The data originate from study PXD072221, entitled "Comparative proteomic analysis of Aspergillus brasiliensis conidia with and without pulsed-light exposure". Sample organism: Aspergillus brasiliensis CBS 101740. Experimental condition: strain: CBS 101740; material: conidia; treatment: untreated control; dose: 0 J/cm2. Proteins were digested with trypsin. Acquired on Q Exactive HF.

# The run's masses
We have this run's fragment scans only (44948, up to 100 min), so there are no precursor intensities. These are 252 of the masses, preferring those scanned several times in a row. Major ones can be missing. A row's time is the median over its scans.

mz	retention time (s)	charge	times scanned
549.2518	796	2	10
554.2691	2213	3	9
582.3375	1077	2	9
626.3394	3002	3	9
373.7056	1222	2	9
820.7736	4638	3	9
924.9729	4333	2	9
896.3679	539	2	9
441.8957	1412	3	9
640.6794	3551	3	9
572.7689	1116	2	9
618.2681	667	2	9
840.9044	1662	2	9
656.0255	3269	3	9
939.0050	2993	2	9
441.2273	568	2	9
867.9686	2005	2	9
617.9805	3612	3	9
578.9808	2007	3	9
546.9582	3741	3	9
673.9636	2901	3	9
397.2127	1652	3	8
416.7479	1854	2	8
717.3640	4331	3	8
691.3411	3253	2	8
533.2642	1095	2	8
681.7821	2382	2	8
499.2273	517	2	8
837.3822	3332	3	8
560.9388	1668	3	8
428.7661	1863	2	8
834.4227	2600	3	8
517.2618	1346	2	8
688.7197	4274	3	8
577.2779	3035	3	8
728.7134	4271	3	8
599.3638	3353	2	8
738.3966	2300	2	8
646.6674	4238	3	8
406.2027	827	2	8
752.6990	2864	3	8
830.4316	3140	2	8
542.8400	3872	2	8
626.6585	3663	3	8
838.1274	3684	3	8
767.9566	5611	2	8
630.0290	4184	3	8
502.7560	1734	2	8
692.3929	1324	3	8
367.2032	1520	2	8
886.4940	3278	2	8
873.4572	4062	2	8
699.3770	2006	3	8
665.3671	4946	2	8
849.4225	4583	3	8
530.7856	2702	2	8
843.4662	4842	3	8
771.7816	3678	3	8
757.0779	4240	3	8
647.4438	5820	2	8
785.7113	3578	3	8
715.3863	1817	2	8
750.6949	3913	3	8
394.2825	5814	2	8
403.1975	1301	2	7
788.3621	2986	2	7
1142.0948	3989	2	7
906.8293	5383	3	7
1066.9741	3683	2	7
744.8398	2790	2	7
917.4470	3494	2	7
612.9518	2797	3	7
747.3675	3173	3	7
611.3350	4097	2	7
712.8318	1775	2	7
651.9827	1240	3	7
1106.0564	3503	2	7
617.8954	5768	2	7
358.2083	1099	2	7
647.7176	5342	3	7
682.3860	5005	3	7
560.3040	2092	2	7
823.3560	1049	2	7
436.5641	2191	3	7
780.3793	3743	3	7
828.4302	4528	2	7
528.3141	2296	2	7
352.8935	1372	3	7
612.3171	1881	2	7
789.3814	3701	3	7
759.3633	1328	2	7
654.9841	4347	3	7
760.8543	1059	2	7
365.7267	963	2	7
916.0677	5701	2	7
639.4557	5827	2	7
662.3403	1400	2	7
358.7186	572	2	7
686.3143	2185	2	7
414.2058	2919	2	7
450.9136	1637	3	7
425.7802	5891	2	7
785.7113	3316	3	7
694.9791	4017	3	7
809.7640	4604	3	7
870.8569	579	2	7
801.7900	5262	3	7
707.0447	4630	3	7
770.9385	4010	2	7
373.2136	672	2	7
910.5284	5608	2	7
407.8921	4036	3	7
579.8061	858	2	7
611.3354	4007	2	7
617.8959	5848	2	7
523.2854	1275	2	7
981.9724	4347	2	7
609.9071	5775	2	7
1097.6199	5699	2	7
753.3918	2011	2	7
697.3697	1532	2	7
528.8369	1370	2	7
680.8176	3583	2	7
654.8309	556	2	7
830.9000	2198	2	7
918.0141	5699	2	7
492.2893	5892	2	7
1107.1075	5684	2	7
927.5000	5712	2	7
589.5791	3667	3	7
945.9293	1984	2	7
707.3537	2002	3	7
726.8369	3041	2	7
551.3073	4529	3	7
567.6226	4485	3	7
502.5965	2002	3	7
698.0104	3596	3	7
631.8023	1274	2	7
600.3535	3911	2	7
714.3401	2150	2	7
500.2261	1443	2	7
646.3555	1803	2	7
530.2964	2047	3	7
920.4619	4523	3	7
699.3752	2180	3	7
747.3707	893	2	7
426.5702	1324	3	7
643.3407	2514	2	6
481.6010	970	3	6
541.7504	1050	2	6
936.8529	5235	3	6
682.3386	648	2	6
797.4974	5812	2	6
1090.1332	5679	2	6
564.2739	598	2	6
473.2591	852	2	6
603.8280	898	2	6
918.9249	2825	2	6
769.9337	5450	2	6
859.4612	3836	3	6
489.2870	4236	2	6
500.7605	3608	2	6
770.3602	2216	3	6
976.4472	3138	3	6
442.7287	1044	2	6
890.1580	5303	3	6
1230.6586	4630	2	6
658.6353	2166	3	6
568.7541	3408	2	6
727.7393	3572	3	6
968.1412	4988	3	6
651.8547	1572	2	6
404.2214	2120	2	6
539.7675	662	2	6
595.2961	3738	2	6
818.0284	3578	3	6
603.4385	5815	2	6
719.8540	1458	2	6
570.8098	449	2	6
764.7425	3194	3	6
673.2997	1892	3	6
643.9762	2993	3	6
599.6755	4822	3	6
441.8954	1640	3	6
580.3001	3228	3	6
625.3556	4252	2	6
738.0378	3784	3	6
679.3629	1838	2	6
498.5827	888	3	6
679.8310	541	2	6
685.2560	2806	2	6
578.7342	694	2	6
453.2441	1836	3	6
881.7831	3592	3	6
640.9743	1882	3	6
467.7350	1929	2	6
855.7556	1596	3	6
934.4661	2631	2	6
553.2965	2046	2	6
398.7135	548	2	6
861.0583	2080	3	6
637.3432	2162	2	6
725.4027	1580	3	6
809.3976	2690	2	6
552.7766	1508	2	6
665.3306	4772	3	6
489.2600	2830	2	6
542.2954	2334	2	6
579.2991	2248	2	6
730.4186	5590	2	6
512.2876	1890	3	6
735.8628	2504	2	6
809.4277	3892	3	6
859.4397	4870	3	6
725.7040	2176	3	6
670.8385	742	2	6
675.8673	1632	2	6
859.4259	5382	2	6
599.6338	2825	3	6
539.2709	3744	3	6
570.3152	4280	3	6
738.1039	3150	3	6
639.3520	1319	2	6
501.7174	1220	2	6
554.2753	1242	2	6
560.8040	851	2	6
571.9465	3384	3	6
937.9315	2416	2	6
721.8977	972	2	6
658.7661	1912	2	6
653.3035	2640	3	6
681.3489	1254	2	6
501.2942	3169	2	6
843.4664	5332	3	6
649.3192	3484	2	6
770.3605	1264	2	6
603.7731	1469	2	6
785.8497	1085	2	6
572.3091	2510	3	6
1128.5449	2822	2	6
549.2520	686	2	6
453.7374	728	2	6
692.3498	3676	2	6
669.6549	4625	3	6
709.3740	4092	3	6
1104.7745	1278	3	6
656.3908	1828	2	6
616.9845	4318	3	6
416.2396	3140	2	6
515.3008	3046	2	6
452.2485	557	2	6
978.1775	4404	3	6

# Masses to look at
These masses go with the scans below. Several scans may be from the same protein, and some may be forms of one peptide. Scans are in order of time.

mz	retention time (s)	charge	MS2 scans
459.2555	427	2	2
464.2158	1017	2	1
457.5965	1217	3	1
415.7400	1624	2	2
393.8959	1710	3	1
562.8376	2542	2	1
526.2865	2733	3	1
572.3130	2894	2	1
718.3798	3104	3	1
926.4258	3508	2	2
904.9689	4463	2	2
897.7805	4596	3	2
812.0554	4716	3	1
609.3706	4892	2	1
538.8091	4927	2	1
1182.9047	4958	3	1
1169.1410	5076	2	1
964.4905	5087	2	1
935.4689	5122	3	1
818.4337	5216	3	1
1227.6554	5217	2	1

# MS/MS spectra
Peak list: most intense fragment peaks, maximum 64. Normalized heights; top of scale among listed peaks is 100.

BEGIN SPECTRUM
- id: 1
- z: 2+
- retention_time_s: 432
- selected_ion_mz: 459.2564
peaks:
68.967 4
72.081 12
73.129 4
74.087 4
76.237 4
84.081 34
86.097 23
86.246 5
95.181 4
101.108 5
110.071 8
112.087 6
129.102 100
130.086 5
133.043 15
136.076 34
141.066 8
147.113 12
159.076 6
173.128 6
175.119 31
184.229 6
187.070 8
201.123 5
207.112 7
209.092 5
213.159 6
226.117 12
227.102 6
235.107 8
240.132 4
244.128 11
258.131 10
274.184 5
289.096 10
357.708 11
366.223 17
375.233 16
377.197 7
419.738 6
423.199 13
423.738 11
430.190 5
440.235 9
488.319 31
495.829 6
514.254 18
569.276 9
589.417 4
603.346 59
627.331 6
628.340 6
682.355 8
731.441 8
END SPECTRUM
Best match: ADKDLTVR (prob. 0.99)
Explained peaks:
603.346	y5
84.081	immonium K-NH3
175.119	y1
488.319	y4
86.097	immonium L/I
366.223	y6^2
375.233	y3
72.081	immonium V
423.738	y7^2
357.708	y6-NH3^2
731.441	y6
187.070	b2
159.076	a2
112.087	immonium R-NH3
430.190	b4
274.184	y2
101.108	immonium K

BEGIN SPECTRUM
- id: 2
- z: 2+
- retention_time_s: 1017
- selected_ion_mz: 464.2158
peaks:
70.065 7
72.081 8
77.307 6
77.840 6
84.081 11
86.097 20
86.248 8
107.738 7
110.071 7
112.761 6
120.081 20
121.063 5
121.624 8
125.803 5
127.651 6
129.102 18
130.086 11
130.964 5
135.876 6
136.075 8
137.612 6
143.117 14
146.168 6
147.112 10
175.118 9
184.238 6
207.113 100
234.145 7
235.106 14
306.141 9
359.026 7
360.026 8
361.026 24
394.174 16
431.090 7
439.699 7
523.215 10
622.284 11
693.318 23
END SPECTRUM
Best match: SFAVEC[Carbamidomethyl]SK (prob. 0.99)
Explained peaks:
207.113	a2
693.318	y6
120.081	immonium F
129.102	y1-H2O
394.174	y3
235.106	b2
84.081	immonium K-NH3
622.284	y5
130.086	y1-NH3
523.215	y4
147.112	y1
306.141	b3
72.081	immonium V
234.145	y2

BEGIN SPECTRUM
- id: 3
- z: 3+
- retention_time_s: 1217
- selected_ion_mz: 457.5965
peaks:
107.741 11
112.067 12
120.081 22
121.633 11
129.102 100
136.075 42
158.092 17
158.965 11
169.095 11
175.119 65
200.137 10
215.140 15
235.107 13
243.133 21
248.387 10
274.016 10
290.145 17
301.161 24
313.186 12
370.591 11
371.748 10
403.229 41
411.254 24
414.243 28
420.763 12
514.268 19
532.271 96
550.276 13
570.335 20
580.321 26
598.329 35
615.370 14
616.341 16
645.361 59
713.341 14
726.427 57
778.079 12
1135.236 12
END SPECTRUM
Best match: SGRLPSKIEIDR (prob. 0.99)
Explained peaks:
532.271	y4
175.119	y1
645.361	y5
726.427	b7
403.229	y3
598.329	b6
414.243	b4
580.321	b6-H2O
301.161	b3
411.254	b8-H2O^2
243.133	int. IE
570.335	a6
290.145	y2
158.092	y1-NH3
215.140	int. IE-CO
313.186	int. PSK

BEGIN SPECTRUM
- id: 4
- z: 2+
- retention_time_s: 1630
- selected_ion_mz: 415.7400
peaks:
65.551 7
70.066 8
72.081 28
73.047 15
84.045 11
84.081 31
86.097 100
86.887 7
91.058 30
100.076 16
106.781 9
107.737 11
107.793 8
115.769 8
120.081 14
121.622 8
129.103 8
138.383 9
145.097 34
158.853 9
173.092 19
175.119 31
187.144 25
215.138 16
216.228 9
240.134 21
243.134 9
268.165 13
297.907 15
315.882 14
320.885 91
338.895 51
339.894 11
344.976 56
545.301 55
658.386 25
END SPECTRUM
Best match: ATLEGLAR (prob. 0.50); alternatively something else (prob. 0.50)
Explained peaks:
86.097	immonium L/I
545.301	y5
145.097	a2
175.119	y1
658.386	y6
173.092	b2
268.165	b3-H2O
84.045	immonium E-H2O

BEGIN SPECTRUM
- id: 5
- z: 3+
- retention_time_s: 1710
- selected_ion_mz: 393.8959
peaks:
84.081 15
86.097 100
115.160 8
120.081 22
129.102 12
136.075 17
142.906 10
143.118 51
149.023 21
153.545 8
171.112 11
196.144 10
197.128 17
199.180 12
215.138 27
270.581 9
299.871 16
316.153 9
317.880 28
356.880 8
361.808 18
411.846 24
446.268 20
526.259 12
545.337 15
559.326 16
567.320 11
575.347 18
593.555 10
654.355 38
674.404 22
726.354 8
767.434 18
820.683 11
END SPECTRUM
Best match: AVELLSTYRK (prob. 0.90)
Explained peaks:
86.097	immonium L/I
143.118	a2
654.355	y5
767.434	y6
136.075	immonium Y
84.081	immonium K-NH3
129.102	y1-H2O
171.112	b2
567.320	y4

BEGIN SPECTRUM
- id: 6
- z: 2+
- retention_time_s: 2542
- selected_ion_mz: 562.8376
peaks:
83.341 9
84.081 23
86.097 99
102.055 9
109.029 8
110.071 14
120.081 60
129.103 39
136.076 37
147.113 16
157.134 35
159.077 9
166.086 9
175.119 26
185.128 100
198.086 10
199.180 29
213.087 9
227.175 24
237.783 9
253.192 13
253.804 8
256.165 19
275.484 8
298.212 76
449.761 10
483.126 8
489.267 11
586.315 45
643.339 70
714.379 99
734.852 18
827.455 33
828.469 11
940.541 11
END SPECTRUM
Best match: ALLIAGPPSTGK (prob. 0.99)
Explained peaks:
185.128	b2
714.379	y8
86.097	immonium L/I
298.212	b3
643.339	y7
586.315	y6
129.103	y1-H2O
157.134	a2
827.455	y9
199.180	int. LL-CO
227.175	int. LL
84.081	immonium K-NH3
147.113	y1
940.541	y10
489.267	y5
159.077	int. TG

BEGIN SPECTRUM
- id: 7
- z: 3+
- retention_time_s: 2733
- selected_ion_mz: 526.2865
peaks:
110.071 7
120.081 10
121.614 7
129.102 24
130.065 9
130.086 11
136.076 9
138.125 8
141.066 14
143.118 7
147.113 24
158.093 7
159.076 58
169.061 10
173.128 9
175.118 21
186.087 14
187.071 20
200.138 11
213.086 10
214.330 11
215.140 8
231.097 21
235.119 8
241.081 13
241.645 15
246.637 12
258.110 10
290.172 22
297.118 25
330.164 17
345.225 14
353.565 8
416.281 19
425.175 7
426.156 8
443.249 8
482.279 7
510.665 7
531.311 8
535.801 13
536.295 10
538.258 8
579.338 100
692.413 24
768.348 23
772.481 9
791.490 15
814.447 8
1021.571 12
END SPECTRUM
Best match: QGQEITEVLPHGLR (prob. 0.99)
Explained peaks:
579.338	y5
297.118	b3-NH3
692.413	y6
768.348	b7-H2O
290.172	y5^2
175.118	y1
231.097	int. TE
330.164	int. TEV
791.490	y7
241.645	y4^2
186.087	b2
345.225	y3
1021.571	y9
169.061	b2-NH3
213.086	int. TE-H2O
258.110	int. QE
235.119	int. PH
215.140	int. IT
538.258	b5-H2O
426.156	b4-NH3
443.249	int. ITEV
110.071	immonium H
425.175	b4-H2O
158.093	a2
482.279	y4

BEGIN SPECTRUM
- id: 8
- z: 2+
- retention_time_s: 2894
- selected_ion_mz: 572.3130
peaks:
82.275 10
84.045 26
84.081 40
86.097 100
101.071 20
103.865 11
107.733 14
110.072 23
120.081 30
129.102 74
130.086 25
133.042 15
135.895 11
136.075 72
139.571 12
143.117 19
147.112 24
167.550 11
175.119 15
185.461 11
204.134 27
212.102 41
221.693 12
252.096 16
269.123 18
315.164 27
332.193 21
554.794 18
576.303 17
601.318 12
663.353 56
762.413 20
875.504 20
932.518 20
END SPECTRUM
Best match: NPGLVSMIQGK (prob. 0.99)
Explained peaks:
86.097	immonium L/I
129.102	y1-H2O
663.353	y6
212.102	b2
84.081	immonium K-NH3
204.134	y2
315.164	y3-NH3
84.045	immonium Q-NH3
130.086	y1-NH3
147.112	y1
332.193	y3
101.071	immonium Q
762.413	y7
875.504	y8
932.518	y9
269.123	b3
252.096	b3-NH3

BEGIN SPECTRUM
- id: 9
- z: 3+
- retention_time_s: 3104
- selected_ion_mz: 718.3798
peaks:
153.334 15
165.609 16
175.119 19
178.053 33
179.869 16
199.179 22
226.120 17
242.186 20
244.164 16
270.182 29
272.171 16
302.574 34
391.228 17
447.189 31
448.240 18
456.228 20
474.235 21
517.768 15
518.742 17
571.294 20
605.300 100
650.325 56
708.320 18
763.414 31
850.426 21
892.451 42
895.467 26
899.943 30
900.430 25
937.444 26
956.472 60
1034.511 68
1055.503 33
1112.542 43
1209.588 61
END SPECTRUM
Best match: IKLVQGDLDHPSEIFENAK (prob. 0.90)
Explained peaks:
1034.511	y9
956.472	y17^2
850.426	y7
242.186	b2

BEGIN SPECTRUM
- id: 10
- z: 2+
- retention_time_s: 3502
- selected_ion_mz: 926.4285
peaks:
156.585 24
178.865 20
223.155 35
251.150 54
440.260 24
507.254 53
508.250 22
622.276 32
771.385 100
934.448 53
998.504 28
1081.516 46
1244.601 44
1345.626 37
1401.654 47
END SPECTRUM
Best match: YTGGQTYFYPGWNAAR (prob. 0.90)
Explained peaks:
771.385	y7
934.448	y8
1081.516	y9
1345.626	y11

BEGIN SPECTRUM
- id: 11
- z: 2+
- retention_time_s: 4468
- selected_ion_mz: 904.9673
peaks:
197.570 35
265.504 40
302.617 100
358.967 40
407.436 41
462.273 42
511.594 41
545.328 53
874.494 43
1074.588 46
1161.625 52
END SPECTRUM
Best match: SSTC[Carbamidomethyl]VISSESIIDIGLK (prob. 0.60); alternatively something else (prob. 0.40)
Explained peaks:
545.328	y5
1161.625	y11
1074.588	y10

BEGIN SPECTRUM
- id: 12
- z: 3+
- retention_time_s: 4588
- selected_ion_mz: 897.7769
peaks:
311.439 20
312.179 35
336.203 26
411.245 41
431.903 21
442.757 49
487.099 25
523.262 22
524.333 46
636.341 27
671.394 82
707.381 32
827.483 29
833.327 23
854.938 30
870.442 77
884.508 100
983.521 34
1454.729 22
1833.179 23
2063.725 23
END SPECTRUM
Best match: no reliable match

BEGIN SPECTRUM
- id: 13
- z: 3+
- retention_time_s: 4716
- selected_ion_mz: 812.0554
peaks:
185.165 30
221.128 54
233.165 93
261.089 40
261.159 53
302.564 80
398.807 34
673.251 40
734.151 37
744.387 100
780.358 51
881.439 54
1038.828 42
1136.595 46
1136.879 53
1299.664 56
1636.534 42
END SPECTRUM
Best match: IFTFYTTMEGFVDHPEAVNSK at M+1 (prob. 0.60); alternatively something else (prob. 0.40)
Explained peaks:
744.387	y7
233.165	a2
881.439	y8
261.159	b2
780.358	y14^2

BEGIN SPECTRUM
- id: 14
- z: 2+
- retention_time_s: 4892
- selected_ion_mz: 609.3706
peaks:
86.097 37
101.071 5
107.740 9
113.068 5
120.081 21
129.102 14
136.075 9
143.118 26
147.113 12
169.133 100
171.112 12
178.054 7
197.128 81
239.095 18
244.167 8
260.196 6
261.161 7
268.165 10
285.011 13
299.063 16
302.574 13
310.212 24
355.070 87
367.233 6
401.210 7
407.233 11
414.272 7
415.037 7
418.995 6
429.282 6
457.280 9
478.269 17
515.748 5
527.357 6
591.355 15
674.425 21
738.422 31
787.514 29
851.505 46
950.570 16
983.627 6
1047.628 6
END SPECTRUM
Best match: GLPVLFLAM[Oxidation]IK (prob. 0.99)
Explained peaks:
851.505	y7
86.097	immonium L/I
738.422	y6
143.118	a2
310.212	int. LPV
674.425	y6-CH4SO
120.081	immonium F
478.269	y4
950.570	y8
591.355	y5
129.102	y1-H2O
171.112	b2
147.113	y1
407.233	y3
268.165	b3
457.280	int. PVLF
414.272	y4-CH4SO
527.357	y5-CH4SO
1047.628	y9
260.196	y2
367.233	b4
983.627	y9-CH4SO

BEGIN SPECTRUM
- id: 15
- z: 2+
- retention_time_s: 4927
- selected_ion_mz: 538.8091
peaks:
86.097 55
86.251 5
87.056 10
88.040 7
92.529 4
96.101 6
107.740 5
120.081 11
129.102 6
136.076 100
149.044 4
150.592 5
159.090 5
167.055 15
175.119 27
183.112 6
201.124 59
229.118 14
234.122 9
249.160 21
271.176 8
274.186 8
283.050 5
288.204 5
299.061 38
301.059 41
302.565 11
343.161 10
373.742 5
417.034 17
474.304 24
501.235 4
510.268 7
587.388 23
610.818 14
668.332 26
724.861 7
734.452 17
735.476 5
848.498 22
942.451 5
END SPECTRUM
Best match: DLNFLSVIR (prob. 0.99)
Explained peaks:
201.124	a2
86.097	immonium L/I
175.119	y1
474.304	y4
587.388	y5
848.498	y7
734.452	y6
229.118	b2
120.081	immonium F
343.161	b3
87.056	immonium N
271.176	y2-NH3
88.040	a1
288.204	y2

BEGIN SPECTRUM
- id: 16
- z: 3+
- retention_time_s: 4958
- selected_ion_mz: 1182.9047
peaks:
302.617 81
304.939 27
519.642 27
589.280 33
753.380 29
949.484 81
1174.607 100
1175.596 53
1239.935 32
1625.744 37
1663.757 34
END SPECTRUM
Best match: SESASTEEIVAAFPFHTYFANAPQPVFDATATK at M+2 (prob. 0.55); alternatively something else (prob. 0.45)
Explained peaks:
1174.607	y11
949.484	y9
589.280	y6-NH3
753.380	y7

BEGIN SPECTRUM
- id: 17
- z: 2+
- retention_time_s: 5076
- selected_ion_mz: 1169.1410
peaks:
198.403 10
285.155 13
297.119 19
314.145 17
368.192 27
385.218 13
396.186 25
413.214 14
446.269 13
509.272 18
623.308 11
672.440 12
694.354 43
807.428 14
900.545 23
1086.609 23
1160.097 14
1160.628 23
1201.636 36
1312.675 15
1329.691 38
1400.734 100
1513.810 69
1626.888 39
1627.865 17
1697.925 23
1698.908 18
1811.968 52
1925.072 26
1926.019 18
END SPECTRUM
Best match: QGGAVINALLAQDADVEILAVTR (prob. 0.99)
Explained peaks:
1400.734	y13
1513.810	y14
1811.968	y17
694.354	b8-NH3
1626.888	y15
1329.691	y12
1201.636	y11
1925.072	y18
396.186	b5-NH3
1086.609	y10
1160.628	precursor-NH3^2
900.545	y8
1697.925	y16
297.119	b4-NH3
509.272	b6-NH3
314.145	b4
1312.675	y12-NH3
807.428	b9-NH3
413.214	b5
446.269	y4
285.155	int. GGAV
385.218	a5
672.440	y6
623.308	b7-NH3

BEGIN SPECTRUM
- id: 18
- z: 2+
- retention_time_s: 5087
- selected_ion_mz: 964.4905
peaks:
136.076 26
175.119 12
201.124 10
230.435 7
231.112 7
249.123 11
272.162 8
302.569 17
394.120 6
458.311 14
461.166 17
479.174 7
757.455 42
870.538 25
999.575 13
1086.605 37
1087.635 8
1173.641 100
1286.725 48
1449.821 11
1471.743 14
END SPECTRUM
Best match: EFSDYLSSEIGLEAVLR (prob. 0.99)
Explained peaks:
1173.641	y11
1286.725	y12
757.455	y7
1086.605	y10
136.076	immonium Y
870.538	y8
461.166	b4-H2O
458.311	y4
999.575	y9
175.119	y1
249.123	a2
1449.821	y13
201.124	int. LS
479.174	b4

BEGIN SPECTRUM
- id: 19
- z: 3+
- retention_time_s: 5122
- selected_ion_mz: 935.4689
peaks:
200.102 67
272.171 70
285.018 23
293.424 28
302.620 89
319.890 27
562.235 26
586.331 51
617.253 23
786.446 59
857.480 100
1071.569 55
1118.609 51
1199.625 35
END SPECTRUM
Best match: AQVSVDMFLFSSQYQDVASLSNLPR at M+2 (prob. 0.90)
Explained peaks:
857.480	y8
272.171	y2
200.102	b2
786.446	y7
1071.569	y10
586.331	y5
1199.625	y11

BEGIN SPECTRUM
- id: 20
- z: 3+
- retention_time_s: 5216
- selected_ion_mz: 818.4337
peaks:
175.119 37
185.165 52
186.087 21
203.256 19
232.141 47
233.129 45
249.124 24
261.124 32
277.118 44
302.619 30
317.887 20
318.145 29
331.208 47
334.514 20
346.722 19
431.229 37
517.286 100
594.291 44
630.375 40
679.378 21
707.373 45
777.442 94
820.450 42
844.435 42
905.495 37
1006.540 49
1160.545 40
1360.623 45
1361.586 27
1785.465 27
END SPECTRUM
Best match: IVPYGLYLIDDGQTQFLWVGR (prob. 0.90)
Explained peaks:
517.286	y4
777.442	y6
185.165	a2
1006.540	y8
331.208	y3
232.141	y2
707.373	int. PYGLYL
233.129	int. PY-CO
594.291	int. PYGLY
630.375	y5
431.229	int. PYGL
175.119	y1
905.495	y7
261.124	int. PY
318.145	int. PYG
186.087	int. GQ

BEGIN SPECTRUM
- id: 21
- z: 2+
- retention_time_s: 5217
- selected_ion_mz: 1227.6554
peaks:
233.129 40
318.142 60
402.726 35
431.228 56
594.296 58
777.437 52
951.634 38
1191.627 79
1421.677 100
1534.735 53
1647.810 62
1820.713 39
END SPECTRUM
Best match: IVPYGLYLIDDGQTQFLWVGR at M+1 (prob. 0.60); alternatively something else (prob. 0.40)
Explained peaks:
1421.677	y12
1191.627	y10
318.142	int. PYG
594.296	int. PYGLY
431.228	int. PYGL
1534.735	y13
777.437	y6

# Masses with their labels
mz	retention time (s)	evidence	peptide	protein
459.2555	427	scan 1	ADKDLTVR	Nucleosome assembly protein (A0A1L9UAT6)
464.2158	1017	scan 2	SFAVEC[Carbamidomethyl]SK	Protein transport protein SEC24 (A0A1L9UNV7)
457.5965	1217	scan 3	SGRLPSKIEIDR	FAD/NAD(P)-binding domain-containing protein (A0A1L9UHM4)
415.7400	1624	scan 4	ATLEGLAR (uncertain)	FAD/NAD(P)-binding domain-containing protein (A0A1L9UHM4), if the peptide is right
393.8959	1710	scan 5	AVELLSTYRK	Protein transport protein SEC24 (A0A1L9UNV7)
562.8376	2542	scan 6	ALLIAGPPSTGK	RuvB-like helicase (A0A1L9UTQ0)
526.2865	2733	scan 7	QGQEITEVLPHGLR	FAD/NAD(P)-binding domain-containing protein (A0A1L9UHM4)
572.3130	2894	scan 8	NPGLVSMIQGK	Nucleosome assembly protein (A0A1L9UAT6)
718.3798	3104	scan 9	IKLVQGDLDHPSEIFENAK	NmrA-like domain-containing protein (A0A1L9UZQ4)
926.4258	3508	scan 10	YTGGQTYFYPGWNAAR	Protein transport protein SEC24 (A0A1L9UNV7)
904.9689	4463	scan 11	SSTC[Carbamidomethyl]VISSESIIDIGLK (uncertain)	FAD/NAD(P)-binding domain-containing protein (A0A1L9UHM4), if the peptide is right
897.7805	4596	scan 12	unknown	-
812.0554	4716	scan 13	IFTFYTTMEGFVDHPEAVNSK at M+1 (uncertain)	FAD/NAD(P)-binding domain-containing protein (A0A1L9UHM4), if the peptide is right
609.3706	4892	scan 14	GLPVLFLAM[Oxidation]IK	Protein transport protein SEC24 (A0A1L9UNV7)
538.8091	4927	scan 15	DLNFLSVIR	Pre-mRNA-splicing factor (A0A1L9UYQ1)
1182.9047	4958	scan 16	SESASTEEIVAAFPFHTYFANAPQPVFDATATK at M+2 (uncertain)	Pre-mRNA-splicing factor (A0A1L9UYQ1), if the peptide is right
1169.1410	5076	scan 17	QGGAVINALLAQDADVEILAVTR	NmrA-like domain-containing protein (A0A1L9UZQ4)
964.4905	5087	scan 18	EFSDYLSSEIGLEAVLR	Protein transport protein SEC24 (A0A1L9UNV7)
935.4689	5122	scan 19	AQVSVDMFLFSSQYQDVASLSNLPR at M+2	Protein transport protein SEC24 (A0A1L9UNV7)
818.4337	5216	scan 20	IVPYGLYLIDDGQTQFLWVGR	Protein transport protein SEC24 (A0A1L9UNV7)
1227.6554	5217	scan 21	IVPYGLYLIDDGQTQFLWVGR at M+1 (uncertain)	Protein transport protein SEC24 (A0A1L9UNV7), if the peptide is right

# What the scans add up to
- Scans 1 and 8: 2 peptides of Nucleosome assembly protein (ASPBRDRAFT_659363, A0A1L9UAT6). These scans cover residues 60-70 and 267-274 of its 402 residues.
- Scans 2, 5, 10, 14, 18, 19 and 20: 7 peptides of Protein transport protein SEC24 (ASPBRDRAFT_496933, A0A1L9UNV7). These scans cover residues 494-542, 552-568, 688-697, 717-727 and 798-818 of its 919 residues. Scan 21 may belong here too.
- Scans 3 and 7: 2 peptides of FAD/NAD(P)-binding domain-containing protein (ASPBRDRAFT_30847, A0A1L9UHM4). These scans cover residues 87-98 and 510-523 of its 615 residues. Scans 4, 11 and 13 may belong here too.
- Scans 9 and 17: 2 peptides of NmrA-like domain-containing protein (ASPBRDRAFT_36379, A0A1L9UZQ4). These scans cover residues 14-36 and 53-71 of its 100 residues.